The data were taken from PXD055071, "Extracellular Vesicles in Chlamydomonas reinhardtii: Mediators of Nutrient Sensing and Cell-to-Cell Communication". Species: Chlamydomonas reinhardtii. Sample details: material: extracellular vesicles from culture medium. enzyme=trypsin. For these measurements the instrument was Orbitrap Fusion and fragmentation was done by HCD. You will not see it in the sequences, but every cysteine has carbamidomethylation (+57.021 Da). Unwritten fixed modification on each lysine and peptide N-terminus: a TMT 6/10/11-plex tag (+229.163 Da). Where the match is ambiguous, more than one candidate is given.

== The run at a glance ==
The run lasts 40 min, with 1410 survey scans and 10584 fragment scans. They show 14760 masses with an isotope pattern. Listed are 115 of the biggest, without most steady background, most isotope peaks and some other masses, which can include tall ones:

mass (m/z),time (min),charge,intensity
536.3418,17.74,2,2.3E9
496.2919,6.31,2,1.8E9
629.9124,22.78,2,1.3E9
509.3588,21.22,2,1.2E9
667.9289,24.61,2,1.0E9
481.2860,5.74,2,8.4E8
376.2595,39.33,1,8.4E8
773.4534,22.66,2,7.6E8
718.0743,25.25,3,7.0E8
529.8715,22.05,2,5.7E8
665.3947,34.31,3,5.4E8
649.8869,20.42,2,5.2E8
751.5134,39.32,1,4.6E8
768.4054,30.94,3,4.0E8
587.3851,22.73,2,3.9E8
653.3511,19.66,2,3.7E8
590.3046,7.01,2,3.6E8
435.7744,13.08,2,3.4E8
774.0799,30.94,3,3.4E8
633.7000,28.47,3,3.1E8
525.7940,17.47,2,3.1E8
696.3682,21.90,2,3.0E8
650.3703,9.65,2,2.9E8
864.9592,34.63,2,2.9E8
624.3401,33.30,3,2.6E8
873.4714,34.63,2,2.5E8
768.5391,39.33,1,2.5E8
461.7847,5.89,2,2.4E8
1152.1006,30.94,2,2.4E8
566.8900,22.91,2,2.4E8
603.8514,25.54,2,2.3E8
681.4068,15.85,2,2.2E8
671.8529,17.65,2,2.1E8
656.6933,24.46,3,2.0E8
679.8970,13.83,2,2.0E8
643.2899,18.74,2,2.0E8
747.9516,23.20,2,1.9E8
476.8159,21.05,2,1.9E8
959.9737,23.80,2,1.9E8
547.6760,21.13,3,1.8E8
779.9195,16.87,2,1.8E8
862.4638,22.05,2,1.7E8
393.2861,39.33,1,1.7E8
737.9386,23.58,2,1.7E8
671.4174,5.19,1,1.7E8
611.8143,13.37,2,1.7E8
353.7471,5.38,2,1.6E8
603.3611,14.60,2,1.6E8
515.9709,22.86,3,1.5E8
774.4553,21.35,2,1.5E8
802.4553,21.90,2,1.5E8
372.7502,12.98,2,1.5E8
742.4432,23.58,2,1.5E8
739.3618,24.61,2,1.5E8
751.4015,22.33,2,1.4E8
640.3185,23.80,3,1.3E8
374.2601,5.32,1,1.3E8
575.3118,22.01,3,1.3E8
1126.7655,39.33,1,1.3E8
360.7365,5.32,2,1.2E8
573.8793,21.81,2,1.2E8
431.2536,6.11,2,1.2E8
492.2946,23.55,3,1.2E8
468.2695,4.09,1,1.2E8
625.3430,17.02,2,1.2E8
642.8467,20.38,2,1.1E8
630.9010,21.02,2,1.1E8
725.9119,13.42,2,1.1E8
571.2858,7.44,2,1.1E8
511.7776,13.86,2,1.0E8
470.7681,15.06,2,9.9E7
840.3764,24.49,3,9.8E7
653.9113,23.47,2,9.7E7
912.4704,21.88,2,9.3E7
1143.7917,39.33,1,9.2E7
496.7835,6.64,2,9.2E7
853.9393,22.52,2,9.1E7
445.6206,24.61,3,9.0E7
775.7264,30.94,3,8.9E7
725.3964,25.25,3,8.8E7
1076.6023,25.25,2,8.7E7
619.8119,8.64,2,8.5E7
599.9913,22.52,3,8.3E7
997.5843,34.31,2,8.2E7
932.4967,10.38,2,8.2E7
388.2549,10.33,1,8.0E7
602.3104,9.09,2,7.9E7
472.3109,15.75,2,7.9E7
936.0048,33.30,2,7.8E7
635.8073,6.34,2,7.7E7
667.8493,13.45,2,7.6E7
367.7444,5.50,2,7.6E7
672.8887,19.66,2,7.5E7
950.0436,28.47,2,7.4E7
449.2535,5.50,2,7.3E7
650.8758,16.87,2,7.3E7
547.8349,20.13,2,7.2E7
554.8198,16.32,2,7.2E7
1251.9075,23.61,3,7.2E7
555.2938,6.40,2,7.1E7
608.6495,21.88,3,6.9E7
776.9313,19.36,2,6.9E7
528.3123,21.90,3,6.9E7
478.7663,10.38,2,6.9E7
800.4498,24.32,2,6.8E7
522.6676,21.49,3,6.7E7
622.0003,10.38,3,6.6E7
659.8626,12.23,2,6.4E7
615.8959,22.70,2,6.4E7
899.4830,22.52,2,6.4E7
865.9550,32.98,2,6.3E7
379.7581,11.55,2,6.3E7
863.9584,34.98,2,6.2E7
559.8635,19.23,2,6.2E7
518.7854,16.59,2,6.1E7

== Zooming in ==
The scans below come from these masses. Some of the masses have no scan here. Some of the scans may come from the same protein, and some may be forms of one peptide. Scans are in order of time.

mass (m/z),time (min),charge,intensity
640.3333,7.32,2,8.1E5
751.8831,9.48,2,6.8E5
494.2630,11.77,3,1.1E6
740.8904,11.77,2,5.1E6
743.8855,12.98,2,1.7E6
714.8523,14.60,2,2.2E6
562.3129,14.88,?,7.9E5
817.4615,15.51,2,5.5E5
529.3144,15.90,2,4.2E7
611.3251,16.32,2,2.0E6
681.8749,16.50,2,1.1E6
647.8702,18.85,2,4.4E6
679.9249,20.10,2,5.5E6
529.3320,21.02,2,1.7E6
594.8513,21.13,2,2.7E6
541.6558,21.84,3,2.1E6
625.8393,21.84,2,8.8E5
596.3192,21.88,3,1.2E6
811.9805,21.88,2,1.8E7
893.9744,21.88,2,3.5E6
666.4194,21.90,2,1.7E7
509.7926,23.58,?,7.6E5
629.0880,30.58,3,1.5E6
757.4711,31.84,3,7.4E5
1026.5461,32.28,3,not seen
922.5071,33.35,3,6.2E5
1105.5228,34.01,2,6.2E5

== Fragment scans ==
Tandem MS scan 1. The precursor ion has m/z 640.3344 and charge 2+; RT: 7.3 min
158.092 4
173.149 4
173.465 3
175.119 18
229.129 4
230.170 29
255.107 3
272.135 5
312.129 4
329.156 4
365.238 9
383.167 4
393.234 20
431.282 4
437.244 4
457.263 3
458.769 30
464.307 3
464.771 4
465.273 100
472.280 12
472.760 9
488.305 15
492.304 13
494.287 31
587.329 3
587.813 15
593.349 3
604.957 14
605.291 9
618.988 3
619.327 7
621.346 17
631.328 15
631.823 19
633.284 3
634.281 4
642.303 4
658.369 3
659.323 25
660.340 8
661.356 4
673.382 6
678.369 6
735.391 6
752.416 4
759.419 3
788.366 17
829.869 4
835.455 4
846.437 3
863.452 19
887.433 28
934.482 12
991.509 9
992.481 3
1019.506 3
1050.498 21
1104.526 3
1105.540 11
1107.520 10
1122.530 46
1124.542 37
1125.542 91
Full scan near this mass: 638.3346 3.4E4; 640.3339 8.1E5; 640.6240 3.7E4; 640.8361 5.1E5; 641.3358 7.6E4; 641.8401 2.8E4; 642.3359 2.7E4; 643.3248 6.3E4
Ion assignments:
| m/z | ion |
|---|---|
| 175.119 | y1 +R |
| 659.323 | y7 |
| 788.366 | y8 +E |
| 887.433 | y9 +V |
| 393.234 | b1 +Y |
| 492.304 | b2 +V |
| 621.346 | b3 +E |
| 678.369 | b4 +G |
| 735.391 | b5 +G |
| 863.452 | b6 +Q |
| 934.482 | b7 +A |
| 991.509 | b8 +G |
| 1105.540 | b9 +N |
| 158.092 | y1-NH3 |
| 272.135 | y2-NH3 |
| 329.156 | y3-NH3 |
| 642.303 | y7-NH3 |
| 365.238 | a1 |
| 464.307 | a2 |
| 593.349 | a3 |
| 835.455 | a6 |
| 631.328 | p-H2O^2+ |
| 631.823 | p-NH3^2+ |
| 230.170 | tag ion |
Hits:
  YVEGGQAGNR | 99%

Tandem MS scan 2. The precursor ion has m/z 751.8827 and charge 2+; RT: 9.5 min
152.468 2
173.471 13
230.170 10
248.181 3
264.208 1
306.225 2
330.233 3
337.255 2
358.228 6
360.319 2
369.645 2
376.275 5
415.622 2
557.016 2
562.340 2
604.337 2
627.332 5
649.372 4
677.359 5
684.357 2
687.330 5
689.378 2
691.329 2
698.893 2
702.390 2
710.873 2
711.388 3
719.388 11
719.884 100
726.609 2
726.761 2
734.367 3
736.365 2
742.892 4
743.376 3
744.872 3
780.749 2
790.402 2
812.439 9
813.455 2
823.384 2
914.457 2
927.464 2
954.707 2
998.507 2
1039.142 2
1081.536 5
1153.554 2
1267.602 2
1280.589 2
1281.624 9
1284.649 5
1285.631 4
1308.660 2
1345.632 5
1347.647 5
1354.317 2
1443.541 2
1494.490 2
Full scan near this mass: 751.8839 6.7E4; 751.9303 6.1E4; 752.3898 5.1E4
Ion assignments:
| m/z | ion |
|---|---|
| 376.275 | y1 +K |
| 562.340 | y3 +GE |
| 649.372 | y4 +S |
| 812.439 | y5 +Y |
| 927.464 | y6 +D |
| 998.507 | y7 +A |
| 358.228 | b1 +Q |
| 691.329 | b4 +M(+15.99)AD |
| 1081.536 | y8-CH4SO |
| 627.332 | b4-CH4SO |
| 330.233 | a1 |
| 719.884 | p-CH4SO^2+ |
| 743.376 | p-NH3^2+ |
| 230.170 | tag ion |
Hits:
  QM(+15.99)ADYSGEK | 90%

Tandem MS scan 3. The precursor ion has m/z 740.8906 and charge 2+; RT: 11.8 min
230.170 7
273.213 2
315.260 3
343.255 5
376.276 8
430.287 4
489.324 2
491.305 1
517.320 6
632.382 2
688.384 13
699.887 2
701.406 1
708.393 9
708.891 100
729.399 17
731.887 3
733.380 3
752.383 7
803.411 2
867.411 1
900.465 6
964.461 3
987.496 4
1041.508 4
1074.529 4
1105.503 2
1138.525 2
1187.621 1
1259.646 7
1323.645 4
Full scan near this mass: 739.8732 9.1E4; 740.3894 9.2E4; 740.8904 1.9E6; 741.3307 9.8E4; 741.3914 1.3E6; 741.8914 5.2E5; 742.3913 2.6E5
Ion assignments:
| m/z | ion |
|---|---|
| 376.276 | y1 +K |
| 491.305 | y2 +D |
| 752.383 | y5 +GGM(+15.99) |
| 867.411 | y6 +N(+0.98) |
| 964.461 | y7 +P |
| 1138.525 | y9 +SS |
| 343.255 | b1 +L |
| 430.287 | b2 +S |
| 517.320 | b3 +S |
| 729.399 | b5 +PN(+0.98) |
| 1105.503 | b9 |
| 688.384 | y5-CH4SO |
| 803.411 | y6-CH4SO |
| 900.465 | y7-CH4SO |
| 987.496 | y8-CH4SO |
| 1074.529 | y9-CH4SO |
| 1041.508 | b9-CH4SO |
| 315.260 | a1 |
| 489.324 | a3 |
| 701.406 | a5 |
| 708.891 | p-CH4SO^2+ |
| 731.887 | p-H2O^2+ |
| 230.170 | tag ion |
Hits:
  LSSPN(+0.98)GGM(+15.99)DK | 99%

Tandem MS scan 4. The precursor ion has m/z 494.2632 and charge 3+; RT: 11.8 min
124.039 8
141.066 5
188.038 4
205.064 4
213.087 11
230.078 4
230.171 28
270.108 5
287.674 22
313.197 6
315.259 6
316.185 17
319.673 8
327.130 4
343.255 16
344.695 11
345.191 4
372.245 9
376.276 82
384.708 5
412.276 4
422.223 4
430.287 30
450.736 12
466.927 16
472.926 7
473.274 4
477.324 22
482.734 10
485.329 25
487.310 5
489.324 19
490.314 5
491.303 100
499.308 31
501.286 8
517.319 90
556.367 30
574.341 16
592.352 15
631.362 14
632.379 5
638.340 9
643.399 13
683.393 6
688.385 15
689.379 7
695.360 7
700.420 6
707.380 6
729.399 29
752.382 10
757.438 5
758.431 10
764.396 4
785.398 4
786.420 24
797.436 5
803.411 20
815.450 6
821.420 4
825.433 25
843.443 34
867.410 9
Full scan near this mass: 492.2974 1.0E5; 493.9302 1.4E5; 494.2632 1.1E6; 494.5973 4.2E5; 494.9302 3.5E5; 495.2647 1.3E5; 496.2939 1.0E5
Same neutral mass as scan 3, in a different charge state and at about the same time. The peaks in common include that scan's b1, b2, b3, b5, y1, y2, y5 and y6.
Ion assignments:
| m/z | ion |
|---|---|
| 376.276 | y1 +K |
| 491.303 | y2 +D |
| 638.340 | y3 +M(+15.99) |
| 319.673 | y3^2+ |
| 695.360 | y4 +G |
| 752.382 | y5 +G |
| 867.410 | y6 +N(+0.98) |
| 482.734 | y7^2+ +P |
| 343.255 | b1 +L |
| 430.287 | b2 +S |
| 517.319 | b3 +S |
| 729.399 | b5 +PN(+0.98) |
| 786.420 | b6 +G |
| 843.443 | b7 +G |
| 574.341 | y3-CH4SO |
| 287.674 | y3-CH4SO^2+ |
| 631.362 | y4-CH4SO |
| 688.385 | y5-CH4SO |
| 803.411 | y6-CH4SO |
| 450.736 | y7-CH4SO^2+ |
| 412.276 | b2-H2O |
| 499.308 | b3-H2O |
| 825.433 | b7-H2O |
| 315.259 | a1 |
| 489.324 | a3 |
| 815.450 | a7 |
| 472.926 | p-CH4SO^3+ |
| 205.064 | GM(+15.99) internal |
| 213.087 | PN(+0.98) internal |
| 230.078 | N(+0.98)GG internal |
| 270.108 | PN(+0.98)G internal |
| 327.130 | PN(+0.98)GG internal |
| 230.171 | tag ion |
Hits:
  LSSPN(+0.98)GGM(+15.99)DK | 99%

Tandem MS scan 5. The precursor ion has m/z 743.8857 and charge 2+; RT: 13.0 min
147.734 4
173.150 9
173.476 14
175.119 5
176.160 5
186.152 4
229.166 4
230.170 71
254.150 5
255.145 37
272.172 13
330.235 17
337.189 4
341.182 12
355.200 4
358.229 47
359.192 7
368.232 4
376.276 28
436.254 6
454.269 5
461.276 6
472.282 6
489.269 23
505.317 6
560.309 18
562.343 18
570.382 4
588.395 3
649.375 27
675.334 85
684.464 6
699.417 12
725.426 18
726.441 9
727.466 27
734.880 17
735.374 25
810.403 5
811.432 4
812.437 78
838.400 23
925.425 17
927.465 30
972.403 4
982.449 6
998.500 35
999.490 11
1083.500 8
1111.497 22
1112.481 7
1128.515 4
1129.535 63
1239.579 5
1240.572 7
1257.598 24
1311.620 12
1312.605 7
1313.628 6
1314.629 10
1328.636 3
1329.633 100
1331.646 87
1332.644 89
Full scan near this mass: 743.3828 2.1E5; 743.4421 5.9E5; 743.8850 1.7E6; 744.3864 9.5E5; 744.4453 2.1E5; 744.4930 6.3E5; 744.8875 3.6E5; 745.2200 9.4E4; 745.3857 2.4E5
Against scan 2, the neutral mass is about 15.99 Da lighter. Shared peaks include that scan's b1, y1, y3, y4, y5, y6 and y7. Shifted by that mass: that scan's b4 to 675.334.
Ion assignments:
| m/z | ion |
|---|---|
| 376.276 | y1 +K |
| 505.317 | y2 +E |
| 562.343 | y3 +G |
| 649.375 | y4 +S |
| 812.437 | y5 +Y |
| 927.465 | y6 +D |
| 998.500 | y7 +A |
| 1129.535 | y8 +M |
| 358.229 | b1 +Q |
| 489.269 | b2 +M |
| 560.309 | b3 +A |
| 675.334 | b4 +D |
| 838.400 | b5 +Y |
| 925.425 | b6 +S |
| 982.449 | b7 +G |
| 1111.497 | b8 +E |
| 330.235 | a1 |
| 461.276 | a2 |
| 810.403 | a5 |
| 1083.500 | a8 |
| 734.880 | p-H2O^2+ |
| 735.374 | p-NH3^2+ |
| 230.170 | tag ion |
Hits:
  QMADYSGEK | 99%

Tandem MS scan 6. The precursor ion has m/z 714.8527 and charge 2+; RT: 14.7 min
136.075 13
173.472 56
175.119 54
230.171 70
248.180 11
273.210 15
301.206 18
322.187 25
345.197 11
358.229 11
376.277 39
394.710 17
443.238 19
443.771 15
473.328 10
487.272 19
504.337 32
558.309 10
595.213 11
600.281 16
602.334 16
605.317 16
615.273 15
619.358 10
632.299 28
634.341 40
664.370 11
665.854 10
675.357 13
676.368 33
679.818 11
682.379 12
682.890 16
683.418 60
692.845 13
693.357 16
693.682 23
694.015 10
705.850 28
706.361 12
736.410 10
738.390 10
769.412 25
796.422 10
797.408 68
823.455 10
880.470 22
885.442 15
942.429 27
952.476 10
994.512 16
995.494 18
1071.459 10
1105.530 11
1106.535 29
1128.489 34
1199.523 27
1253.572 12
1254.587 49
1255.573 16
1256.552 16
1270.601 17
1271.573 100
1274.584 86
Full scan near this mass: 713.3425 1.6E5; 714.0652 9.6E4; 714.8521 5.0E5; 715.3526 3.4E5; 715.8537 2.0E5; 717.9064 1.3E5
Ion assignments:
| m/z | ion |
|---|---|
| 175.119 | y1 +R |
| 632.299 | y6 |
| 942.429 | y8 +FY |
| 1071.459 | y9 +E |
| 1128.489 | y10 +G |
| 301.206 | b1 +A |
| 358.229 | b2 +G |
| 487.272 | b3 +E |
| 634.341 | b4 +F |
| 797.408 | b5 +Y |
| 1254.587 | b10 |
| 615.273 | y6-NH3 |
| 273.210 | a1 |
| 769.412 | a5 |
| 705.850 | p-H2O^2+ |
| 136.075 | imm Y |
| 230.171 | tag ion |
Hits:
  AGEFYPGTSDR | 99%

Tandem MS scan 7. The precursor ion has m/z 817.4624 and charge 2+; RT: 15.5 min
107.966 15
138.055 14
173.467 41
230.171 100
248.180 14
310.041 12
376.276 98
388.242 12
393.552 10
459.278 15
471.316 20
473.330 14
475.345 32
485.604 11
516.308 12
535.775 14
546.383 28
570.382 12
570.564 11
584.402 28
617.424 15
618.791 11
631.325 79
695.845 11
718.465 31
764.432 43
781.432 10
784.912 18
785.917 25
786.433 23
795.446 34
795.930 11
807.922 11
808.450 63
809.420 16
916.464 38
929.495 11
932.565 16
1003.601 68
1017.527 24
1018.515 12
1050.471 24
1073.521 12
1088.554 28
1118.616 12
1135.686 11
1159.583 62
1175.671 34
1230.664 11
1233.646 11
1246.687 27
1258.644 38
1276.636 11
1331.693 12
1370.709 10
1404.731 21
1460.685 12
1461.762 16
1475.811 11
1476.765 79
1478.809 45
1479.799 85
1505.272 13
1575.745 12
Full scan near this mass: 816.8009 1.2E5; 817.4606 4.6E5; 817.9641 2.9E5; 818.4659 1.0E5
Ion assignments:
| m/z | ion |
|---|---|
| 376.276 | y1 +K |
| 475.345 | y2 +V |
| 546.383 | y3 +A |
| 617.424 | y4 +A |
| 718.465 | y5 +T |
| 932.565 | y7 +DV |
| 1003.601 | y8 +A |
| 1118.616 | y9 +D |
| 1246.687 | y11 +AG |
| 388.242 | b2 +GT |
| 459.278 | b3 +A |
| 631.325 | b5 +GD |
| 916.464 | b8 +ADV |
| 1088.554 | b10 +TA |
| 1159.583 | b11 +A |
| 1258.644 | b12 +V |
| 1230.664 | a12 |
| 808.450 | p-H2O^2+ |
| 230.171 | tag ion |
Hits:
  GTAGDADVTAAVK | 99%

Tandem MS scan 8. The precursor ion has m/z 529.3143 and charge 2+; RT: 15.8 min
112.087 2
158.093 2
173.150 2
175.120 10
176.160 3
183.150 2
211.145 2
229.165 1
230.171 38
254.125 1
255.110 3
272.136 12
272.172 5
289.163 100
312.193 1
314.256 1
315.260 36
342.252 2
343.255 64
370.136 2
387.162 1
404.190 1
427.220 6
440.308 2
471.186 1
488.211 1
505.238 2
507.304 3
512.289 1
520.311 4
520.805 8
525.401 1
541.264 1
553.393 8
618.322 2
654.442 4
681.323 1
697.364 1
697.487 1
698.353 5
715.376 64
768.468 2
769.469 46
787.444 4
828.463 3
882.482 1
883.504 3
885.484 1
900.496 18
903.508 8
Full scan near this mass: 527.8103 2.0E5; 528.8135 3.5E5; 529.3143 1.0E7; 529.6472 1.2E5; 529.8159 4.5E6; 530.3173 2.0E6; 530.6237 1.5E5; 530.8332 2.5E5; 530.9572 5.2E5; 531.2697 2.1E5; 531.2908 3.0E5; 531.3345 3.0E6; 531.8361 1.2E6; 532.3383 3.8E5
Ion assignments:
| m/z | ion |
|---|---|
| 175.120 | y1 +R |
| 289.163 | y2 +N |
| 404.190 | y3 +D |
| 505.238 | y4 +T |
| 618.322 | y5 +L |
| 715.376 | y6 +P |
| 343.255 | b1 +I |
| 440.308 | b2 +P |
| 553.393 | b3 +L |
| 654.442 | b4 +T |
| 769.469 | b5 +D |
| 883.504 | b6 +N |
| 158.093 | y1-NH3 |
| 272.136 | y2-NH3 |
| 387.162 | y3-NH3 |
| 488.211 | y4-NH3 |
| 697.364 | y6-H2O |
| 698.353 | y6-NH3 |
| 315.260 | a1 |
| 525.401 | a3 |
| 520.311 | p-H2O^2+ |
| 520.805 | p-NH3^2+ |
| 183.150 | PL-CO internal |
| 211.145 | PL internal |
| 312.193 | PLT internal |
| 427.220 | PLTD internal |
| 541.264 | PLTDN internal |
| 112.087 | imm R-NH3 |
| 230.171 | tag ion |
Hits:
  IPLTDNR | 99%

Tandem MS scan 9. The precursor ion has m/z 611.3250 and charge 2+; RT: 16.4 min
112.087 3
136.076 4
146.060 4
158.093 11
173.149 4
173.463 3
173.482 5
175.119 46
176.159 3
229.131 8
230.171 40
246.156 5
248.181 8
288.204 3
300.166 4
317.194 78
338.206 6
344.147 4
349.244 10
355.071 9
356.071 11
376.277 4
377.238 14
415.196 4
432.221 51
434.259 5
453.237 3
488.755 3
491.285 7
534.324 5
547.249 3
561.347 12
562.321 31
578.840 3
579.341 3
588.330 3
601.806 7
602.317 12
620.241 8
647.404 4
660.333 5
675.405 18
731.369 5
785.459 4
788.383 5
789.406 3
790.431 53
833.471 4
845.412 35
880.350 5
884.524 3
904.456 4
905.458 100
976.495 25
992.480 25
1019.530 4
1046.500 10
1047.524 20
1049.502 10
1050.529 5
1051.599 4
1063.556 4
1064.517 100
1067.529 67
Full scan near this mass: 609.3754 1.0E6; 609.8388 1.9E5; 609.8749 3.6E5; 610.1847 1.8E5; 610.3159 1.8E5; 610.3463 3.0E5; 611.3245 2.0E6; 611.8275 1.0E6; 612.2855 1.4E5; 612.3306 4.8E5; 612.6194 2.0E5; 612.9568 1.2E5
Ion assignments:
| m/z | ion |
|---|---|
| 175.119 | y1 +R |
| 246.156 | y2 +A |
| 317.194 | y3 +A |
| 432.221 | y4 +D |
| 547.249 | y5 +D |
| 660.333 | y6 +I |
| 731.369 | y7 +A |
| 788.383 | y8 +G |
| 845.412 | y9 +G |
| 377.238 | b1 +F |
| 434.259 | b2 +G |
| 491.285 | b3 +G |
| 562.321 | b4 +A |
| 675.405 | b5 +I |
| 790.431 | b6 +D |
| 905.458 | b7 +D |
| 976.495 | b8 +A |
| 1047.524 | b9 +A |
| 158.093 | y1-NH3 |
| 229.131 | y2-NH3 |
| 300.166 | y3-NH3 |
| 415.196 | y4-NH3 |
| 349.244 | a1 |
| 534.324 | a4 |
| 647.404 | a5 |
| 602.317 | p-H2O^2+ |
| 344.147 | IDD internal |
| 112.087 | imm R-NH3 |
| 230.171 | tag ion |
Hits:
  FGGAIDDAAR | 99%

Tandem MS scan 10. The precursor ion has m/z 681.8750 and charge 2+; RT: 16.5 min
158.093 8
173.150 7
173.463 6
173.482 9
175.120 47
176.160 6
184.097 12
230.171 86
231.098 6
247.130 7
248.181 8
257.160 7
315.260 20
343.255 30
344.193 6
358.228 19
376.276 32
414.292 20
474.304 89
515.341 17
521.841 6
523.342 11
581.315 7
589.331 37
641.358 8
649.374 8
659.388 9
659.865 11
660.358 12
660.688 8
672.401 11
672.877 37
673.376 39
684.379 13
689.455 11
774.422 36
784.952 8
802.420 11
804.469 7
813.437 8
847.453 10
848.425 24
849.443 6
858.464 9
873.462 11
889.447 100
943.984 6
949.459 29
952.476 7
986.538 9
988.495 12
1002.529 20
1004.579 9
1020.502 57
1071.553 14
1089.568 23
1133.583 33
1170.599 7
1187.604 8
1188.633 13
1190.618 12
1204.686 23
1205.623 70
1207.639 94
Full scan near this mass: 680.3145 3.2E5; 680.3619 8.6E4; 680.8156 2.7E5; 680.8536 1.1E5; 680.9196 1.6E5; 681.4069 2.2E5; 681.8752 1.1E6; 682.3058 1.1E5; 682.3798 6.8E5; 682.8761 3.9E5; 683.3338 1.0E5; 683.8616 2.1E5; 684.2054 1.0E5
Ion assignments:
| m/z | ion |
|---|---|
| 175.120 | y1 +R |
| 474.304 | y4 +LSV |
| 589.331 | y5 +D |
| 949.459 | y9 |
| 1020.502 | y10 +A |
| 343.255 | b1 +L |
| 414.292 | b2 +A |
| 515.341 | b3 +T |
| 659.388 | b5 +GS |
| 774.422 | b6 +D |
| 889.447 | b7 +D |
| 1002.529 | b8 +L |
| 1089.568 | b9 +S |
| 1188.633 | b10 +V |
| 158.093 | y1-NH3 |
| 257.160 | y2-NH3 |
| 344.193 | y3-NH3 |
| 1071.553 | b9-H2O |
| 315.260 | a1 |
| 672.877 | p-H2O^2+ |
| 230.171 | tag ion |
| 673.376 | p-H2O^2+ M+1 |
Hits:
  LATGSDDLSVR | 99%

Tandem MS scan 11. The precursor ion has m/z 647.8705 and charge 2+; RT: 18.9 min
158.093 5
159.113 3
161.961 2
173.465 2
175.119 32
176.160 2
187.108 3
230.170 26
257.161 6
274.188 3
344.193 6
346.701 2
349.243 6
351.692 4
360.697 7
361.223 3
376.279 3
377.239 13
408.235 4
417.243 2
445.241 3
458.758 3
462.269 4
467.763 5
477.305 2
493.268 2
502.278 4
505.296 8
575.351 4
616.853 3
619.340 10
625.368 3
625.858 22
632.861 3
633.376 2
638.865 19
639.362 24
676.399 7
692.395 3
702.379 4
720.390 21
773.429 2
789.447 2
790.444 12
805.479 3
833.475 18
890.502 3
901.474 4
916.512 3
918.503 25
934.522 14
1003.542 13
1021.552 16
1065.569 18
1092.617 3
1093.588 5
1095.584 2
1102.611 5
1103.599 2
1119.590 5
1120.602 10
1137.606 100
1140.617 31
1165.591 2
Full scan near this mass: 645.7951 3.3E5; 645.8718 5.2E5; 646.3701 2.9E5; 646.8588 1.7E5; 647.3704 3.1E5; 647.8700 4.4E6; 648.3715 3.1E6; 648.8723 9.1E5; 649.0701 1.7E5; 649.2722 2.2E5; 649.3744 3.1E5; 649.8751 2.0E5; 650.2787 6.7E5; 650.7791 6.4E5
Ion assignments:
| m/z | ion |
|---|---|
| 175.119 | y1 +R |
| 274.188 | y2 +V |
| 361.223 | y3 +S |
| 462.269 | y4 +T |
| 575.351 | y5 +L |
| 676.399 | y6 +T |
| 790.444 | y7 +N |
| 918.503 | y8 +Q |
| 377.239 | b1 +F |
| 505.296 | b2 +Q |
| 619.340 | b3 +N |
| 720.390 | b4 +T |
| 833.475 | b5 +L |
| 934.522 | b6 +T |
| 1021.552 | b7 +S |
| 158.093 | y1-NH3 |
| 257.161 | y2-NH3 |
| 344.193 | y3-NH3 |
| 445.241 | y4-NH3 |
| 901.474 | y8-NH3 |
| 702.379 | b4-H2O |
| 916.512 | b6-H2O |
| 1003.542 | b7-H2O |
| 1102.611 | b8-H2O |
| 1103.599 | b8-NH3 |
| 349.243 | a1 |
| 477.305 | a2 |
| 692.395 | a4 |
| 805.479 | a5 |
| 638.865 | p-H2O^2+ |
| 639.362 | p-NH3^2+ |
| 159.113 | SV-CO internal |
| 187.108 | SV internal |
| 230.170 | tag ion |
Hits:
  FQNTLTSVR | 99%

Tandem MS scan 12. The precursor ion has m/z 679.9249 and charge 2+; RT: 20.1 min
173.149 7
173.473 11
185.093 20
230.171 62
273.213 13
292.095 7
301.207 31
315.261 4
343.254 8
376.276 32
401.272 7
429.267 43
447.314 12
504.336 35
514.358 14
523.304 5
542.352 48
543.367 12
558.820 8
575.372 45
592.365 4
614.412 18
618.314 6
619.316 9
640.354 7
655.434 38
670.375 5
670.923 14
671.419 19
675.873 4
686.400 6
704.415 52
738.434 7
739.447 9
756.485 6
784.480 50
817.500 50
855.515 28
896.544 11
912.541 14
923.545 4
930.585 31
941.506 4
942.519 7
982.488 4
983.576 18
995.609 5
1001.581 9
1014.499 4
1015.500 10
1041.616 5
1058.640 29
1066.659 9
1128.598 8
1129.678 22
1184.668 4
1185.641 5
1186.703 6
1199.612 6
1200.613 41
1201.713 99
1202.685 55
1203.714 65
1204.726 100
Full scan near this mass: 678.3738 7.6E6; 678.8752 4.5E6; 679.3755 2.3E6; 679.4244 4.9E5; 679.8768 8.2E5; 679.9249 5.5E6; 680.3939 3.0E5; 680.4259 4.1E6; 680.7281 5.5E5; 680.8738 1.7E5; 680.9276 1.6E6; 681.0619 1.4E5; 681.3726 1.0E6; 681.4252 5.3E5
Ion assignments:
| m/z | ion |
|---|---|
| 376.276 | y1 +K |
| 447.314 | y2 +A |
| 504.336 | y3 +G |
| 575.372 | y4 +A |
| 704.415 | y5 +E |
| 817.500 | y6 +L |
| 930.585 | y7 +L |
| 1058.640 | y8 +Q |
| 301.207 | b1 +A |
| 429.267 | b2 +Q |
| 542.352 | b3 +L |
| 655.434 | b4 +L |
| 784.480 | b5 +E |
| 855.515 | b6 +A |
| 912.541 | b7 +G |
| 983.576 | b8 +A |
| 686.400 | y5-H2O |
| 1041.616 | y8-NH3 |
| 273.213 | a1 |
| 401.272 | a2 |
| 514.358 | a3 |
| 756.485 | a5 |
| 670.923 | p-H2O^2+ |
| 671.419 | p-NH3^2+ |
| 230.171 | tag ion |
Hits:
  AQLLEAGAK | 99%

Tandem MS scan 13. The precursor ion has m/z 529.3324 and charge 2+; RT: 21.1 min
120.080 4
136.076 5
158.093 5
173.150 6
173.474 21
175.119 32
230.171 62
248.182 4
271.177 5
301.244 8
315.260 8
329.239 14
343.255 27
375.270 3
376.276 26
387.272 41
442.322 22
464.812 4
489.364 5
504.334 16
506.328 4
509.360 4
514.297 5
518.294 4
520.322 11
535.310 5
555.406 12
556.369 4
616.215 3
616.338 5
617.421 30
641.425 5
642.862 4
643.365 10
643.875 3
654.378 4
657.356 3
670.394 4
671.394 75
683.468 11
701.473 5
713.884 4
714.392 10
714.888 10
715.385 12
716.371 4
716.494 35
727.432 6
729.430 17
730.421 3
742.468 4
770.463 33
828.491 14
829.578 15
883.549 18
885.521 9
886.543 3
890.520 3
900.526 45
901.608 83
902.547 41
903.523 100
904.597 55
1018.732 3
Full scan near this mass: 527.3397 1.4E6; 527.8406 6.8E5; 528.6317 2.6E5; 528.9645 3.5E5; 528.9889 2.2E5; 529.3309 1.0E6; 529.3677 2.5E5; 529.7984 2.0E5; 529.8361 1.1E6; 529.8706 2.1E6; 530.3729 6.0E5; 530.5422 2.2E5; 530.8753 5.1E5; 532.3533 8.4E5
Ion assignments:
| m/z | ion |
|---|---|
| 175.119 | y1 +R |
| 387.272 | y3 +VI |
| 616.338 | y5 +ND |
| 729.430 | y6 +L |
| 329.239 | b1 +V |
| 442.322 | b2 +L |
| 556.369 | b3 +N |
| 671.394 | b4 +D |
| 770.463 | b5 +V |
| 883.549 | b6 +I |
| 158.093 | y1-NH3 |
| 271.177 | y2-NH3 |
| 654.378 | b4-NH3 |
| 301.244 | a1 |
| 742.468 | a5 |
| 520.322 | p-H2O^2+ |
| 230.171 | tag ion |
Hits:
  VLNDVIR | 99%

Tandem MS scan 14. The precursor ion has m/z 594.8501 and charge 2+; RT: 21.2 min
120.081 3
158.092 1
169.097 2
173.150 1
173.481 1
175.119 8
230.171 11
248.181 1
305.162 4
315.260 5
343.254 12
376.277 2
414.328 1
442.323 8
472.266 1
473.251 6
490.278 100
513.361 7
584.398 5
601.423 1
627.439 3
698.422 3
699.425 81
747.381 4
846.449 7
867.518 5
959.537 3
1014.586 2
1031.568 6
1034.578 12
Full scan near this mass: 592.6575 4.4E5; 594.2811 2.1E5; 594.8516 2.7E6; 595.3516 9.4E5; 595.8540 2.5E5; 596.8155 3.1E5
Ion assignments:
| m/z | ion |
|---|---|
| 175.119 | y1 +R |
| 490.278 | y4 +PAF |
| 747.381 | y7 +AAD |
| 846.449 | y8 +V |
| 343.254 | b1 +L |
| 442.323 | b2 +V |
| 513.361 | b3 +A |
| 584.398 | b4 +A |
| 699.425 | b5 +D |
| 867.518 | b7 +PA |
| 1014.586 | b8 +F |
| 158.092 | y1-NH3 |
| 305.162 | y2-NH3 |
| 472.266 | y4-H2O |
| 473.251 | y4-NH3 |
| 315.260 | a1 |
| 414.328 | a2 |
| 169.097 | PA internal |
| 120.081 | imm F |
| 230.171 | tag ion |
Hits:
  LVAADPAFR | 99%

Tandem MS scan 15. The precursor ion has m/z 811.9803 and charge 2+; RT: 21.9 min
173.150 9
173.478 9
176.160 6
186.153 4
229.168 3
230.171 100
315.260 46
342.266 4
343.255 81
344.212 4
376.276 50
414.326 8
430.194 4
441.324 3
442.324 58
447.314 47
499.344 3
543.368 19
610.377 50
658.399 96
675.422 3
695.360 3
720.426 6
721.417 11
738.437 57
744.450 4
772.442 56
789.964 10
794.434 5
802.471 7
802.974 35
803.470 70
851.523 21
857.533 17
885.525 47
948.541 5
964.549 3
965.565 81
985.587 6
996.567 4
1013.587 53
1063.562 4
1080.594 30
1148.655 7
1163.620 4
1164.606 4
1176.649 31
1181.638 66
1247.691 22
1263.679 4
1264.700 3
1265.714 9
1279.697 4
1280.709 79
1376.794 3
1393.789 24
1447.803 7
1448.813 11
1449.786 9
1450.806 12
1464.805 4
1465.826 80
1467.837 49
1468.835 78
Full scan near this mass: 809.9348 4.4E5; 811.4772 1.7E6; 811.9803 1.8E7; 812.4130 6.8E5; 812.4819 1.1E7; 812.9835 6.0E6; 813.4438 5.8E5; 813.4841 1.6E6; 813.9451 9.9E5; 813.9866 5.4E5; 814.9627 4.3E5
Ion assignments:
| m/z | ion |
|---|---|
| 376.276 | y1 +K |
| 447.314 | y2 +A |
| 610.377 | y3 +Y |
| 738.437 | y4 +Q |
| 851.523 | y5 +I |
| 965.565 | y6 +N |
| 1080.594 | y7 +D |
| 1181.638 | y8 +T |
| 1280.709 | y9 +V |
| 343.255 | b1 +I |
| 442.324 | b2 +V |
| 543.368 | b3 +T |
| 658.399 | b4 +D |
| 772.442 | b5 +N |
| 885.525 | b6 +I |
| 1013.587 | b7 +Q |
| 1176.649 | b8 +Y |
| 1247.691 | b9 +A |
| 720.426 | y4-H2O |
| 721.417 | y4-NH3 |
| 948.541 | y6-NH3 |
| 1063.562 | y7-NH3 |
| 1163.620 | y8-H2O |
| 1164.606 | y8-NH3 |
| 1263.679 | y9-NH3 |
| 996.567 | b7-NH3 |
| 315.260 | a1 |
| 414.326 | a2 |
| 744.450 | a5 |
| 857.533 | a6 |
| 985.587 | a7 |
| 1148.655 | a8 |
| 802.974 | p-H2O^2+ |
| 803.470 | p-NH3^2+ |
| 430.194 | VTDN internal |
| 230.171 | tag ion |
Hits:
  IVTDNIQYAK | 99%

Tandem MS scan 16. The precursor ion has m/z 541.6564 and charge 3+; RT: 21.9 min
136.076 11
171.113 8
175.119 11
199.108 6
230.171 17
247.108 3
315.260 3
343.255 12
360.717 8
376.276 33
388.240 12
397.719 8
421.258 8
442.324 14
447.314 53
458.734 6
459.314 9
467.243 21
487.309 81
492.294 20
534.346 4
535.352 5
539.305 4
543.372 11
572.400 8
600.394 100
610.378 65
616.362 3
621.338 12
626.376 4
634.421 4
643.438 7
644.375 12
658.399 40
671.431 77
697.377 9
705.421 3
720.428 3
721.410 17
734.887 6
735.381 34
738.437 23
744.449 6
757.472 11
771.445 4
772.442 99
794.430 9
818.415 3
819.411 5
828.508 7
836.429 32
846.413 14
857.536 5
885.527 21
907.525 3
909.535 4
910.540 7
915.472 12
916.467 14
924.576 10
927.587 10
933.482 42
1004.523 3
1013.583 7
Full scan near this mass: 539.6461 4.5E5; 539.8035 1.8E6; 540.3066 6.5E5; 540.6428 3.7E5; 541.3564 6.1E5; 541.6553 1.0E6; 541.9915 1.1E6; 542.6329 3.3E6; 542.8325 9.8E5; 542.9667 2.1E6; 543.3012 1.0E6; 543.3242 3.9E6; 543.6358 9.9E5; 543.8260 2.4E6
Same neutral mass as scan 15, in a different charge state and at about the same time. Recurring here: scan 15's b4, b5, b6, b7, y1, y2, y3 and y4.
Ion assignments:
| m/z | ion |
|---|---|
| 376.276 | y1 +K |
| 447.314 | y2 +A |
| 610.378 | y3 +Y |
| 738.437 | y4 +Q |
| 343.255 | b1 +I |
| 442.324 | b2 +V |
| 543.372 | b3 +T |
| 658.399 | b4 +D |
| 772.442 | b5 +N |
| 885.527 | b6 +I |
| 1013.583 | b7 +Q |
| 720.428 | y4-H2O |
| 721.410 | y4-NH3 |
| 315.260 | a1 |
| 744.449 | a5 |
| 857.536 | a6 |
| 136.076 | imm Y |
| 230.171 | tag ion |
Hits:
  IVTDNIQYAK | 99%

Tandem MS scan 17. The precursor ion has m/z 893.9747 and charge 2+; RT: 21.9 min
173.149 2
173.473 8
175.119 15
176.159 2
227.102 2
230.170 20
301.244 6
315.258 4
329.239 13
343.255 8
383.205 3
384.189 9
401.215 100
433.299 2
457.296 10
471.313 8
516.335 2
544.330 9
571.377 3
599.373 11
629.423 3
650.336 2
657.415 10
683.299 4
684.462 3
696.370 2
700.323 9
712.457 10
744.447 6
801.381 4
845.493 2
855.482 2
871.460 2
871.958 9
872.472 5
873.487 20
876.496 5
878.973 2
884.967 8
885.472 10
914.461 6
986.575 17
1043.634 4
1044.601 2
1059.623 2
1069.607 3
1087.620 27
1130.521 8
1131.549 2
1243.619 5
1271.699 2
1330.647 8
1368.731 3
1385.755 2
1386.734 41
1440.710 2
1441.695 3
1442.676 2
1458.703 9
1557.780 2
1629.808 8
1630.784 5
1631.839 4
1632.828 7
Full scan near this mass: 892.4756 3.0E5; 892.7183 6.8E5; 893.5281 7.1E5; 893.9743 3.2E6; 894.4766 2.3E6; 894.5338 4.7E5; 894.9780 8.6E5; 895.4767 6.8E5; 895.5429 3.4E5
Ion assignments:
| m/z | ion |
|---|---|
| 175.119 | y1 +R |
| 401.215 | y3 +PE |
| 700.323 | y6 +PSD |
| 801.381 | y7 +T |
| 914.461 | y8 +L |
| 1130.521 | y10 +SE |
| 1243.619 | y11 +L |
| 1330.647 | y12 +S |
| 1458.703 | y13 +Q |
| 329.239 | b1 +V |
| 457.296 | b2 +Q |
| 544.330 | b3 +S |
| 657.415 | b4 +L |
| 744.447 | b5 +S |
| 873.487 | b6 +E |
| 986.575 | b7 +L |
| 1087.620 | b8 +T |
| 1271.699 | b10 +PS |
| 1386.734 | b11 +D |
| 383.205 | y3-H2O |
| 384.189 | y3-NH3 |
| 683.299 | y6-NH3 |
| 1440.710 | y13-H2O |
| 1441.695 | y13-NH3 |
| 855.482 | b6-H2O |
| 1069.607 | b8-H2O |
| 1368.731 | b11-H2O |
| 301.244 | a1 |
| 516.335 | a3 |
| 629.423 | a4 |
| 845.493 | a6 |
| 1059.623 | a8 |
| 884.967 | p-H2O^2+ |
| 227.102 | PE internal |
| 230.170 | tag ion |
| 885.472 | p-H2O^2+ M+1 |
Hits:
  VQSLSELTPSDPER | 99%

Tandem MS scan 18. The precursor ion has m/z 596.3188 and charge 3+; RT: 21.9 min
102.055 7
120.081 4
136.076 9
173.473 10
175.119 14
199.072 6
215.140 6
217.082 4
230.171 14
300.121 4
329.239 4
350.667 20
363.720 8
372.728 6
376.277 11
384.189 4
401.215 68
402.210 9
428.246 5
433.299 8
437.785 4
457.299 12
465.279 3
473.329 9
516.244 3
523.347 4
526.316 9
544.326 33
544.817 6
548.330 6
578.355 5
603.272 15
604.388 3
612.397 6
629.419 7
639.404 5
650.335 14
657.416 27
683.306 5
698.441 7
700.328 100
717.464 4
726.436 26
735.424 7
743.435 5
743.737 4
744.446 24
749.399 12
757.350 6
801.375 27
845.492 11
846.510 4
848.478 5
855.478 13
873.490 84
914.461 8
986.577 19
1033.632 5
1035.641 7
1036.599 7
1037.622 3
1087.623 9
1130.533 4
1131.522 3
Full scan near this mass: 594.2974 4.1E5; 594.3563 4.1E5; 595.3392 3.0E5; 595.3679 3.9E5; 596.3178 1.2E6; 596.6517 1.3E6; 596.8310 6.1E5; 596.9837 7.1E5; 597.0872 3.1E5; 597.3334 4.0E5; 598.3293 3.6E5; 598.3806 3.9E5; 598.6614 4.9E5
The same neutral mass as scan 17, at another charge and at about the same time. Recurring here: scan 17's b7, b8, y1, y3, y6, y7, y8 and y10.
Ion assignments:
| m/z | ion |
|---|---|
| 175.119 | y1 +R |
| 401.215 | y3 +PE |
| 516.244 | y4 +D |
| 603.272 | y5 +S |
| 700.328 | y6 +P |
| 350.667 | y6^2+ |
| 801.375 | y7 +T |
| 914.461 | y8 +L |
| 1130.533 | y10 +SE |
| 329.239 | b1 +V |
| 457.299 | b2 +Q |
| 544.326 | b3 +S |
| 657.416 | b4 +L |
| 744.446 | b5 +S |
| 873.490 | b6 +E |
| 986.577 | b7 +L |
| 1087.623 | b8 +T |
| 384.189 | y3-NH3 |
| 683.306 | y6-NH3 |
| 526.316 | b3-H2O |
| 639.404 | b4-H2O |
| 726.436 | b5-H2O |
| 855.478 | b6-H2O |
| 629.419 | a4 |
| 845.492 | a6 |
| 199.072 | SE-H2O internal |
| 215.140 | LT internal |
| 217.082 | SE internal |
| 300.121 | PSD internal |
| 102.055 | imm E |
| 230.171 | tag ion |
Hits:
  VQSLSELTPSDPER | 99%

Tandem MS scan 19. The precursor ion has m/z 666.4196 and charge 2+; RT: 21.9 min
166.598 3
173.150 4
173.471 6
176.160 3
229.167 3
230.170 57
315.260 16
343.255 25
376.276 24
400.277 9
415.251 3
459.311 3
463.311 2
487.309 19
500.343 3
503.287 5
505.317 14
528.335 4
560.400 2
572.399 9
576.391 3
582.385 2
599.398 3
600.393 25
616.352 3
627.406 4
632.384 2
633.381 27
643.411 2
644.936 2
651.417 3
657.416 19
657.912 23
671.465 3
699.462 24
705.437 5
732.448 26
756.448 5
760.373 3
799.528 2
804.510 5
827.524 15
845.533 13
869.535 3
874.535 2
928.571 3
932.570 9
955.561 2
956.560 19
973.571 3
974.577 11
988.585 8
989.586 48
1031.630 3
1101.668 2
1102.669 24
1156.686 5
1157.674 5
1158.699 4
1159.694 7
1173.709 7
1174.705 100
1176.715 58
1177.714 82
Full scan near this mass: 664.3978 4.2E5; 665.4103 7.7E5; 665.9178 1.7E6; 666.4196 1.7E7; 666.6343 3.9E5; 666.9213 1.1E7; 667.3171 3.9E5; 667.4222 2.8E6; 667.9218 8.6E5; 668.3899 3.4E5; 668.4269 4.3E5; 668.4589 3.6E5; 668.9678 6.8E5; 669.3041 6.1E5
Ion assignments:
| m/z | ion |
|---|---|
| 376.276 | y1 +K |
| 505.317 | y2 +E |
| 633.381 | y3 +Q |
| 732.448 | y4 +V |
| 845.533 | y5 +I |
| 932.570 | y6 +S |
| 989.586 | y7 +G |
| 343.255 | b1 +L |
| 400.277 | b2 +G |
| 487.309 | b3 +S |
| 600.393 | b4 +I |
| 699.462 | b5 +V |
| 827.524 | b6 +Q |
| 956.560 | b7 +E |
| 616.352 | y3-NH3 |
| 582.385 | b4-H2O |
| 315.260 | a1 |
| 459.311 | a3 |
| 572.399 | a4 |
| 671.465 | a5 |
| 799.528 | a6 |
| 928.571 | a7 |
| 657.416 | p-H2O^2+ |
| 657.912 | p-NH3^2+ |
| 230.170 | tag ion |
Hits:
  LGSIVQEK | 99%

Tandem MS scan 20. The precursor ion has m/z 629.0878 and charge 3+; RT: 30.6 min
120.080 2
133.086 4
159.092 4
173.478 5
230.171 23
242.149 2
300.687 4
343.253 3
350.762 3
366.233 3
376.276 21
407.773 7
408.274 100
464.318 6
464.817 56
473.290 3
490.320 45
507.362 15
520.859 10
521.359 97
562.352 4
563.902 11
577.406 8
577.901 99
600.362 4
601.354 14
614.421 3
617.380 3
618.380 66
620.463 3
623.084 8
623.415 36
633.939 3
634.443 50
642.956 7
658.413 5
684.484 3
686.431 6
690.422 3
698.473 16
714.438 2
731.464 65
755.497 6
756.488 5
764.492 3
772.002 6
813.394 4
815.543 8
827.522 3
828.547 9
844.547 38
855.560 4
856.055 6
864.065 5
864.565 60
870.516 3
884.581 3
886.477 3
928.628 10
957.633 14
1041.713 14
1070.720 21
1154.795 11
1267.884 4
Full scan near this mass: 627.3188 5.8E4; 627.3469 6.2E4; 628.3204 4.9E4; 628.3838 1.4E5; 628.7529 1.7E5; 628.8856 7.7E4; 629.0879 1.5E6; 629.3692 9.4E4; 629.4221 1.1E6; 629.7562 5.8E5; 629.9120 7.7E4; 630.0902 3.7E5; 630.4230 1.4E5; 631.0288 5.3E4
Ion assignments:
| m/z | ion |
|---|---|
| 376.276 | y1 +K |
| 490.320 | y2 +N |
| 618.380 | y3 +Q |
| 731.464 | y4 +L |
| 366.233 | y4^2+ |
| 844.547 | y5 +I |
| 957.633 | y6 +I |
| 1070.720 | y7 +I |
| 772.002 | y9^2+ +KD |
| 343.253 | b1 +L |
| 350.762 | b2^2+ +K |
| 815.543 | b3 +D |
| 408.274 | b3^2+ |
| 928.628 | b4 +I |
| 464.817 | b4^2+ |
| 1041.713 | b5 +I |
| 521.359 | b5^2+ |
| 1154.795 | b6 +I |
| 577.901 | b6^2+ |
| 1267.884 | b7 +L |
| 634.443 | b7^2+ |
| 698.473 | b8^2+ +Q |
| 755.497 | b9^2+ +N |
| 473.290 | y2-NH3 |
| 601.354 | y3-NH3 |
| 714.438 | y4-NH3 |
| 827.522 | y5-NH3 |
| 623.084 | p-H2O^3+ |
| 623.415 | p-NH3^3+ |
| 242.149 | LQ internal |
| 230.171 | tag ion |
Hits:
  LKDIIILQNK | 99%

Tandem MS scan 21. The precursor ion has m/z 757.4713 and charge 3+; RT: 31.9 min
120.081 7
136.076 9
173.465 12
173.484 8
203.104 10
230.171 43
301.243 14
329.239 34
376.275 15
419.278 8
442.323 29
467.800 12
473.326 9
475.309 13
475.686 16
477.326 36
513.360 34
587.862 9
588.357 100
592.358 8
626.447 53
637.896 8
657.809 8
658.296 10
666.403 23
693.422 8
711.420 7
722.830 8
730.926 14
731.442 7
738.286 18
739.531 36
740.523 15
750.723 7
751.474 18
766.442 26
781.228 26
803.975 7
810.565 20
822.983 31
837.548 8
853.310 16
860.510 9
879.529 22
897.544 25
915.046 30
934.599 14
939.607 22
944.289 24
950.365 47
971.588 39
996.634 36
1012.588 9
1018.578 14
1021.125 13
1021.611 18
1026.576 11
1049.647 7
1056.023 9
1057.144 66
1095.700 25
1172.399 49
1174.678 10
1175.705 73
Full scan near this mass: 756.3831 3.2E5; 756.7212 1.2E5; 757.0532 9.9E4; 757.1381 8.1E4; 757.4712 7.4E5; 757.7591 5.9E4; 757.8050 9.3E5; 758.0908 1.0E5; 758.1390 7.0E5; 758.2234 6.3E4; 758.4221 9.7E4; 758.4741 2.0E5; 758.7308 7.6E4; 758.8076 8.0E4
Ion assignments:
| m/z | ion |
|---|---|
| 376.275 | y1 +K |
| 477.326 | y2 +T |
| 592.358 | y3 +D |
| 475.309 | y4^2+ +K |
| 1175.705 | y6 +PE |
| 588.357 | y6^2+ |
| 637.896 | y7^2+ +V |
| 666.403 | y8^2+ +G |
| 730.926 | y9^2+ +E |
| 766.442 | y10^2+ +A |
| 822.983 | y11^2+ +I |
| 879.529 | y12^2+ +I |
| 915.046 | y13^2+ +A |
| 971.588 | y14^2+ +I |
| 329.239 | b1 +V |
| 442.323 | b2 +I |
| 513.360 | b3 +A |
| 626.447 | b4 +I |
| 739.531 | b5 +I |
| 810.565 | b6 +A |
| 939.607 | b7 +E |
| 996.634 | b8 +G |
| 1095.700 | b9 +V |
| 897.544 | b13^2+ |
| 301.243 | a1 |
| 751.474 | p-H2O^3+ |
| 230.171 | tag ion |
Hits:
  VIAIIAEGVPEKDTK | 99%

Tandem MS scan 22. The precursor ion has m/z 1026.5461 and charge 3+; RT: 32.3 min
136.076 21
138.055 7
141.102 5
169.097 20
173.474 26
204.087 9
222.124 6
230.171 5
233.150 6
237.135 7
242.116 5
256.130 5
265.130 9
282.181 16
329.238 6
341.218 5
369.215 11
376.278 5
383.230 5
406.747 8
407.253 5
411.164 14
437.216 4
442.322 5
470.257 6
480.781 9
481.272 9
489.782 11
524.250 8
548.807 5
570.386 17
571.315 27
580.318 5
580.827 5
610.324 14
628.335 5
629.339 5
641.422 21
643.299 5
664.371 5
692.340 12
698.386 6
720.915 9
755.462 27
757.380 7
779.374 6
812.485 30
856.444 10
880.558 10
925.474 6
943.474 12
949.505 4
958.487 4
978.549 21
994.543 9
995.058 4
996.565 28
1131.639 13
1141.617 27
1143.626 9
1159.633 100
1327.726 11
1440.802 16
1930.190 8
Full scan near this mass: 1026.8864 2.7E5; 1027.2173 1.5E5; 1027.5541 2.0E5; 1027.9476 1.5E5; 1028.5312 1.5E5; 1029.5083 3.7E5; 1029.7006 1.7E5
Ion assignments: none
Hits: unknown

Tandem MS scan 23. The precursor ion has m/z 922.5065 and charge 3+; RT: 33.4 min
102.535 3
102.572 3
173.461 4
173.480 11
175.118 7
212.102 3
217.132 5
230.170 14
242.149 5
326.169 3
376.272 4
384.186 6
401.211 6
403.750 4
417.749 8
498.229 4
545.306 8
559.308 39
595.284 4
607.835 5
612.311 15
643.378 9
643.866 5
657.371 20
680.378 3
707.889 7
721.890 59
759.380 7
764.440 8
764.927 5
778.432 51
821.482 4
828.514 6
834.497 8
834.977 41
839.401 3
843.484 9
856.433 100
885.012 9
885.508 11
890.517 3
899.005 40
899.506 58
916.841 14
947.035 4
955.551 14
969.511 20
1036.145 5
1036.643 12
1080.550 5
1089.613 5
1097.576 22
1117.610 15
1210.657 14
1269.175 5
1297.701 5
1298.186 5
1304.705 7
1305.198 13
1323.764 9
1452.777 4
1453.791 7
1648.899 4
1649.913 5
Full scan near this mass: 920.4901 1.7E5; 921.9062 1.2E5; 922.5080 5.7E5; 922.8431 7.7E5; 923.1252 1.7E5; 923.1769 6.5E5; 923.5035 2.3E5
Ion assignments:
| m/z | ion |
|---|---|
| 175.118 | y1 +R |
| 401.211 | y3 +PE |
| 612.311 | y5 +PN |
| 759.380 | y6 +F |
| 856.433 | y7 +P |
| 969.511 | y8 +L |
| 1097.576 | y9 +Q |
| 1210.657 | y10 +L |
| 1452.777 | y12 +EL |
| 1648.899 | y14 +PV |
| 834.497 | b3 +SCK |
| 417.749 | b3^2+ |
| 1117.610 | b6 +PGE |
| 559.308 | b6^2+ |
| 607.835 | b7^2+ +P |
| 657.371 | b8^2+ +V |
| 721.890 | b9^2+ +E |
| 778.432 | b10^2+ +L |
| 834.977 | b11^2+ +L |
| 899.005 | b12^2+ +Q |
| 955.551 | b13^2+ +L |
| 384.186 | y3-NH3 |
| 498.229 | y4-NH3 |
| 595.284 | y5-NH3 |
| 839.401 | y7-NH3 |
| 1080.550 | y9-NH3 |
| 947.035 | b13-NH3^2+ |
| 1089.613 | a6 |
| 916.841 | p-NH3^3+ |
| 212.102 | PN internal |
| 242.149 | LQ internal |
| 326.169 | EPV internal |
| 230.170 | tag ion |
| 899.506 | b12^2+ M+1 |
| 1453.791 | y12 M+1 |
| 1649.913 | y14 M+1 |
Hits:
  SCKPGEPVELLQLPFPNPER | 99%

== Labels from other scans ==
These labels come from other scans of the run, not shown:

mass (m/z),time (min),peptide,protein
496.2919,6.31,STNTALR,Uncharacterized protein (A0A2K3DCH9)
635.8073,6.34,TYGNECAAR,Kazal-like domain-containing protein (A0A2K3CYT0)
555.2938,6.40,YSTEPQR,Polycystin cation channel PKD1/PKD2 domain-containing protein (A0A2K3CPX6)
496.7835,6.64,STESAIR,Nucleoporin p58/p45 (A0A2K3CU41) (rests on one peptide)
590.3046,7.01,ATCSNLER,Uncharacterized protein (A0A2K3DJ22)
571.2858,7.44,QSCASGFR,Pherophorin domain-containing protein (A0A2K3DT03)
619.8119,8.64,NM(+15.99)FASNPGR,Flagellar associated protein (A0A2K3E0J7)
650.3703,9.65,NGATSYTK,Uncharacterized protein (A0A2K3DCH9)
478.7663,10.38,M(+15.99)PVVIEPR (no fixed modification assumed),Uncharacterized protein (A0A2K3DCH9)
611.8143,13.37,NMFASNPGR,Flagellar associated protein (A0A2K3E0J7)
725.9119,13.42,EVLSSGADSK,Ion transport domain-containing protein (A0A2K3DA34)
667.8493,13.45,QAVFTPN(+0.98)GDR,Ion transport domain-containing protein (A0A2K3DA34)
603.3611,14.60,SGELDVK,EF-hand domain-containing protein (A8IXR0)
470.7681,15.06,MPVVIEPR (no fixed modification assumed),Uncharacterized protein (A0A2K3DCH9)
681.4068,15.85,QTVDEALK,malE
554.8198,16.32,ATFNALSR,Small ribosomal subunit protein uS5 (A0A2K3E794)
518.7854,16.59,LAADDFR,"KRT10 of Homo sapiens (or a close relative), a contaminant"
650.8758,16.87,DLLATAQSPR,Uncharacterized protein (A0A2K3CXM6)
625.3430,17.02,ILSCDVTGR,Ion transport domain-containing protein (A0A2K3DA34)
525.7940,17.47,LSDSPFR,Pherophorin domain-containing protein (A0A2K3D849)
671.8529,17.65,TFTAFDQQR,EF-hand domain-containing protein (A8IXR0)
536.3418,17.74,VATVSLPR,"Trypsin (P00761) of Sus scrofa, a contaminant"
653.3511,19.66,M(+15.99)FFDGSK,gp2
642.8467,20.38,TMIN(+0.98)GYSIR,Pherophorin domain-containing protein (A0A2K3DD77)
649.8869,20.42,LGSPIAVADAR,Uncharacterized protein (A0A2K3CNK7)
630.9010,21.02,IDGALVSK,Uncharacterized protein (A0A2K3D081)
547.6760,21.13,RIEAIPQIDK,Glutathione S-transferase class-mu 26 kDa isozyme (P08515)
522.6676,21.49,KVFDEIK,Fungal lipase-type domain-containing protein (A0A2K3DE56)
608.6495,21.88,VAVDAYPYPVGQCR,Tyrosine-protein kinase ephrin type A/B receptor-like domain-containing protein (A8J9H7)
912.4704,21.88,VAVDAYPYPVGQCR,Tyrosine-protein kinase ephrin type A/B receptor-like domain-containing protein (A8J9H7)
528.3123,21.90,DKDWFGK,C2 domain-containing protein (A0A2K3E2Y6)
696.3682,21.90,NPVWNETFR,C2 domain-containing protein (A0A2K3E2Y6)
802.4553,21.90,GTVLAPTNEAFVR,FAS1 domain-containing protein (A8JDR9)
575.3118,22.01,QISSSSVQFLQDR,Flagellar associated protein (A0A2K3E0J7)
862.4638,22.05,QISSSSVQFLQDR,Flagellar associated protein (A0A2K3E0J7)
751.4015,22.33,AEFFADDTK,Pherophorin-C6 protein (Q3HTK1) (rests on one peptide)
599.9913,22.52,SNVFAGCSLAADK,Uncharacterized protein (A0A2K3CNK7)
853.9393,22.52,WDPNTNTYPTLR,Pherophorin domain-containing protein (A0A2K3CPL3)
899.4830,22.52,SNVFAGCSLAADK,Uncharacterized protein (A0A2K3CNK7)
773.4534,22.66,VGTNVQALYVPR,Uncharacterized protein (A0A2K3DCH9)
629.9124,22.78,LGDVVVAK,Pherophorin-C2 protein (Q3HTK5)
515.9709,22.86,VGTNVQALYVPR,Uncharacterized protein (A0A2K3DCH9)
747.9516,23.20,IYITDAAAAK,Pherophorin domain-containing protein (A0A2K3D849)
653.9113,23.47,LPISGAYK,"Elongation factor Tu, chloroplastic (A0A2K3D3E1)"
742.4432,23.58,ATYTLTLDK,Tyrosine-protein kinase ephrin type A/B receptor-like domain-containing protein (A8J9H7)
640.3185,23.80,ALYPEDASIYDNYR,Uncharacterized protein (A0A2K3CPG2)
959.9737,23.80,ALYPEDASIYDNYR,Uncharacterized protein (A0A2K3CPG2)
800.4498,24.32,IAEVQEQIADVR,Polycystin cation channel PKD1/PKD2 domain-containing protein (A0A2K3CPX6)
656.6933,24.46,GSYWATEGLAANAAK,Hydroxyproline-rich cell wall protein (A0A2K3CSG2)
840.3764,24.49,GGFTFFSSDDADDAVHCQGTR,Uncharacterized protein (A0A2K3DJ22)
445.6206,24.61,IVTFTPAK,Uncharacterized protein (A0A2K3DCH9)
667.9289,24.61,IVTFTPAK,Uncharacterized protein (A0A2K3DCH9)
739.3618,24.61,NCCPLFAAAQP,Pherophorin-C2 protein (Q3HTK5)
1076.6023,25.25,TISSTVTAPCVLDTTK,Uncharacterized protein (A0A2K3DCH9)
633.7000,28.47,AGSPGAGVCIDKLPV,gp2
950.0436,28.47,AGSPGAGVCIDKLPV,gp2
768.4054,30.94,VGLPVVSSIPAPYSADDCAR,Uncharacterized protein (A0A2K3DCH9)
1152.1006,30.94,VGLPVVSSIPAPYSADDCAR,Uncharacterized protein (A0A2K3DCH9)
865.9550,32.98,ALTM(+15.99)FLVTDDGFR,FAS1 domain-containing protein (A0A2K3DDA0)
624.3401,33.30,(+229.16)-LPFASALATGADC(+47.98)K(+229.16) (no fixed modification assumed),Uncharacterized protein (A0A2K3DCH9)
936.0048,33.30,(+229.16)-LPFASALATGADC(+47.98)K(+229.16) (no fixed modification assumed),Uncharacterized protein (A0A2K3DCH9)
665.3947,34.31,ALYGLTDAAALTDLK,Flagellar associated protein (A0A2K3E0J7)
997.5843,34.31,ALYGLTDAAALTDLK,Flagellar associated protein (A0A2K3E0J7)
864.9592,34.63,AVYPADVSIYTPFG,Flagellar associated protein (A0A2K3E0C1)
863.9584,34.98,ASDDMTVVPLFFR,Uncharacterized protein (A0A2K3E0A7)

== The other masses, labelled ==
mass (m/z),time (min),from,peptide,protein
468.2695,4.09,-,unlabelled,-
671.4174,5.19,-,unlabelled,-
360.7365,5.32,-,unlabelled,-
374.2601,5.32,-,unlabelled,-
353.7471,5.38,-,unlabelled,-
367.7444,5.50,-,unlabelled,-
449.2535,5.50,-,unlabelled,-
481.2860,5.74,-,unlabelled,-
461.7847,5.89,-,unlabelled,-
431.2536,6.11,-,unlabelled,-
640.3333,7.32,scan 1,YVEGGQAGNR,60S ribosomal protein L7 (A0A2K3D598)
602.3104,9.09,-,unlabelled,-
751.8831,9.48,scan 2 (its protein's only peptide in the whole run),QM(+15.99)ADYSGEK,SRCR domain-containing protein (A0A2K3DBQ4) (rests on one peptide)
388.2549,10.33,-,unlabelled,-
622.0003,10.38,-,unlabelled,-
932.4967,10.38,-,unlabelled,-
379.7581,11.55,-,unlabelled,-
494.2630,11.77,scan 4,LSSPN(+0.98)GGM(+15.99)DK,60S ribosomal protein L7 (A0A2K3D598)
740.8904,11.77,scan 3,LSSPN(+0.98)GGM(+15.99)DK,60S ribosomal protein L7 (A0A2K3D598)
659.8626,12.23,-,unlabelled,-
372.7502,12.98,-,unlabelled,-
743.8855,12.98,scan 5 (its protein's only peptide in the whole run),QMADYSGEK,SRCR domain-containing protein (A0A2K3DBQ4) (rests on one peptide)
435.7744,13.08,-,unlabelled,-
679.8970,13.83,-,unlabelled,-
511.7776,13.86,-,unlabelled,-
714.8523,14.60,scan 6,AGEFYPGTSDR,K Homology domain-containing protein (A8J3F8)
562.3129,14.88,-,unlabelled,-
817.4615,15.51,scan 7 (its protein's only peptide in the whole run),GTAGDADVTAAVK,HYR domain-containing protein (A0A2K3DUE7) (rests on one peptide)
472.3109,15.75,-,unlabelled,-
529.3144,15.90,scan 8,IPLTDNR,60S ribosomal protein L7 (A0A2K3D598)
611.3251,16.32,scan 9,FGGAIDDAAR,ATP citrate synthase (A0A2K3E135)
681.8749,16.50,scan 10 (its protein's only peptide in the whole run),LATGSDDLSVR,Nephrocystin 3-like N-terminal domain-containing protein (A0A2K3CZ61) (rests on one peptide)
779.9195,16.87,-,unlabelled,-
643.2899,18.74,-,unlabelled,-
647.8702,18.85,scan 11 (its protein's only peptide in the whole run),FQNTLTSVR,CCHC-type domain-containing protein (A0A2K3DC02) (rests on one peptide)
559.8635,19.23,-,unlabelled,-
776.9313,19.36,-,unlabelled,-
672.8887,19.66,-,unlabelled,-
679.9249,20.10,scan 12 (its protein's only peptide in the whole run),AQLLEAGAK,Uncharacterized protein (A0A2K3D0E8) (rests on one peptide)
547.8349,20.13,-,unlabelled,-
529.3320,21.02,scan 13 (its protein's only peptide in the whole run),VLNDVIR,Protein OSCP1 (A0A2K3CR17) (rests on one peptide)
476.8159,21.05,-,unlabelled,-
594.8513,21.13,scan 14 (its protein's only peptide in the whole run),LVAADPAFR,FAD-dependent oxidoreductase domain-containing protein 1 (A0A2K3DL07) (rests on one peptide)
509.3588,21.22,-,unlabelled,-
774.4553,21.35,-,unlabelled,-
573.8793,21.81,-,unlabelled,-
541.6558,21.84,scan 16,IVTDNIQYAK,Nop domain-containing protein (A0A2K3DAI9)
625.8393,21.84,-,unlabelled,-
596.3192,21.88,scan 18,VQSLSELTPSDPER,K Homology domain-containing protein (A8J3F8)
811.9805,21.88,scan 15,IVTDNIQYAK,Nop domain-containing protein (A0A2K3DAI9)
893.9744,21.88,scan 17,VQSLSELTPSDPER,K Homology domain-containing protein (A8J3F8)
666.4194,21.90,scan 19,LGSIVQEK,Nop domain-containing protein (A0A2K3DAI9)
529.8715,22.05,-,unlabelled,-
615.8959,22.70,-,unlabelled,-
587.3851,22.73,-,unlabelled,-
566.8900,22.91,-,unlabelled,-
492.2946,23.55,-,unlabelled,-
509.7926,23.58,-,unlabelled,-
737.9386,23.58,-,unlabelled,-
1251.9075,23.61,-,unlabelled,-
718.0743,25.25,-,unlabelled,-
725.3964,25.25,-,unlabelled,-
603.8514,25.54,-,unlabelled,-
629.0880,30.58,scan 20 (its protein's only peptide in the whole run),LKDIIILQNK,"Elongation factor Tu, chloroplastic (A8I232) (rests on one peptide)"
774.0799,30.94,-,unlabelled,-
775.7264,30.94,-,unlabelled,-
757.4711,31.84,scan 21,VIAIIAEGVPEKDTK,ATP citrate synthase (A0A2K3E135)
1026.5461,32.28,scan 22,unlabelled,-
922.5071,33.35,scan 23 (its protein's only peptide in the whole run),SCKPGEPVELLQLPFPNPER,Homoserine kinase (A0A2K3E0L4) (rests on one peptide)
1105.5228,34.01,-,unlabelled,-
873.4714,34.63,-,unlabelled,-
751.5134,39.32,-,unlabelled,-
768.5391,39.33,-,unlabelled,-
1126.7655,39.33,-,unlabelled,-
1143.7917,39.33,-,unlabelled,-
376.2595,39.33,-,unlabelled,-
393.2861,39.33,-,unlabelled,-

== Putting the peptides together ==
- Scans 1, 3, 4 and 8: 3 peptides of 60S ribosomal protein L7 (CHLRE_12g537800v5, A0A2K3D598). These scans cover residues 158-164, 204-213 and 218-227 of its 239 residues.
- Scans 6, 17 and 18: 2 peptides of K Homology domain-containing protein (CHLRE_16g672750v5, A8J3F8). These scans cover residues 81-91 and 176-189 of its 338 residues.
- Scans 9 and 21: 2 peptides of ATP citrate synthase (CHLRE_02g088600v5, A0A2K3E135). These scans cover residues 106-120 and 448-457 of its 608 residues.
- Scans 15, 16 and 19: 2 peptides of Nop domain-containing protein (CHLRE_10g441400v5, A0A2K3DAI9). These scans cover residues 93-100 and 196-205 of its 508 residues.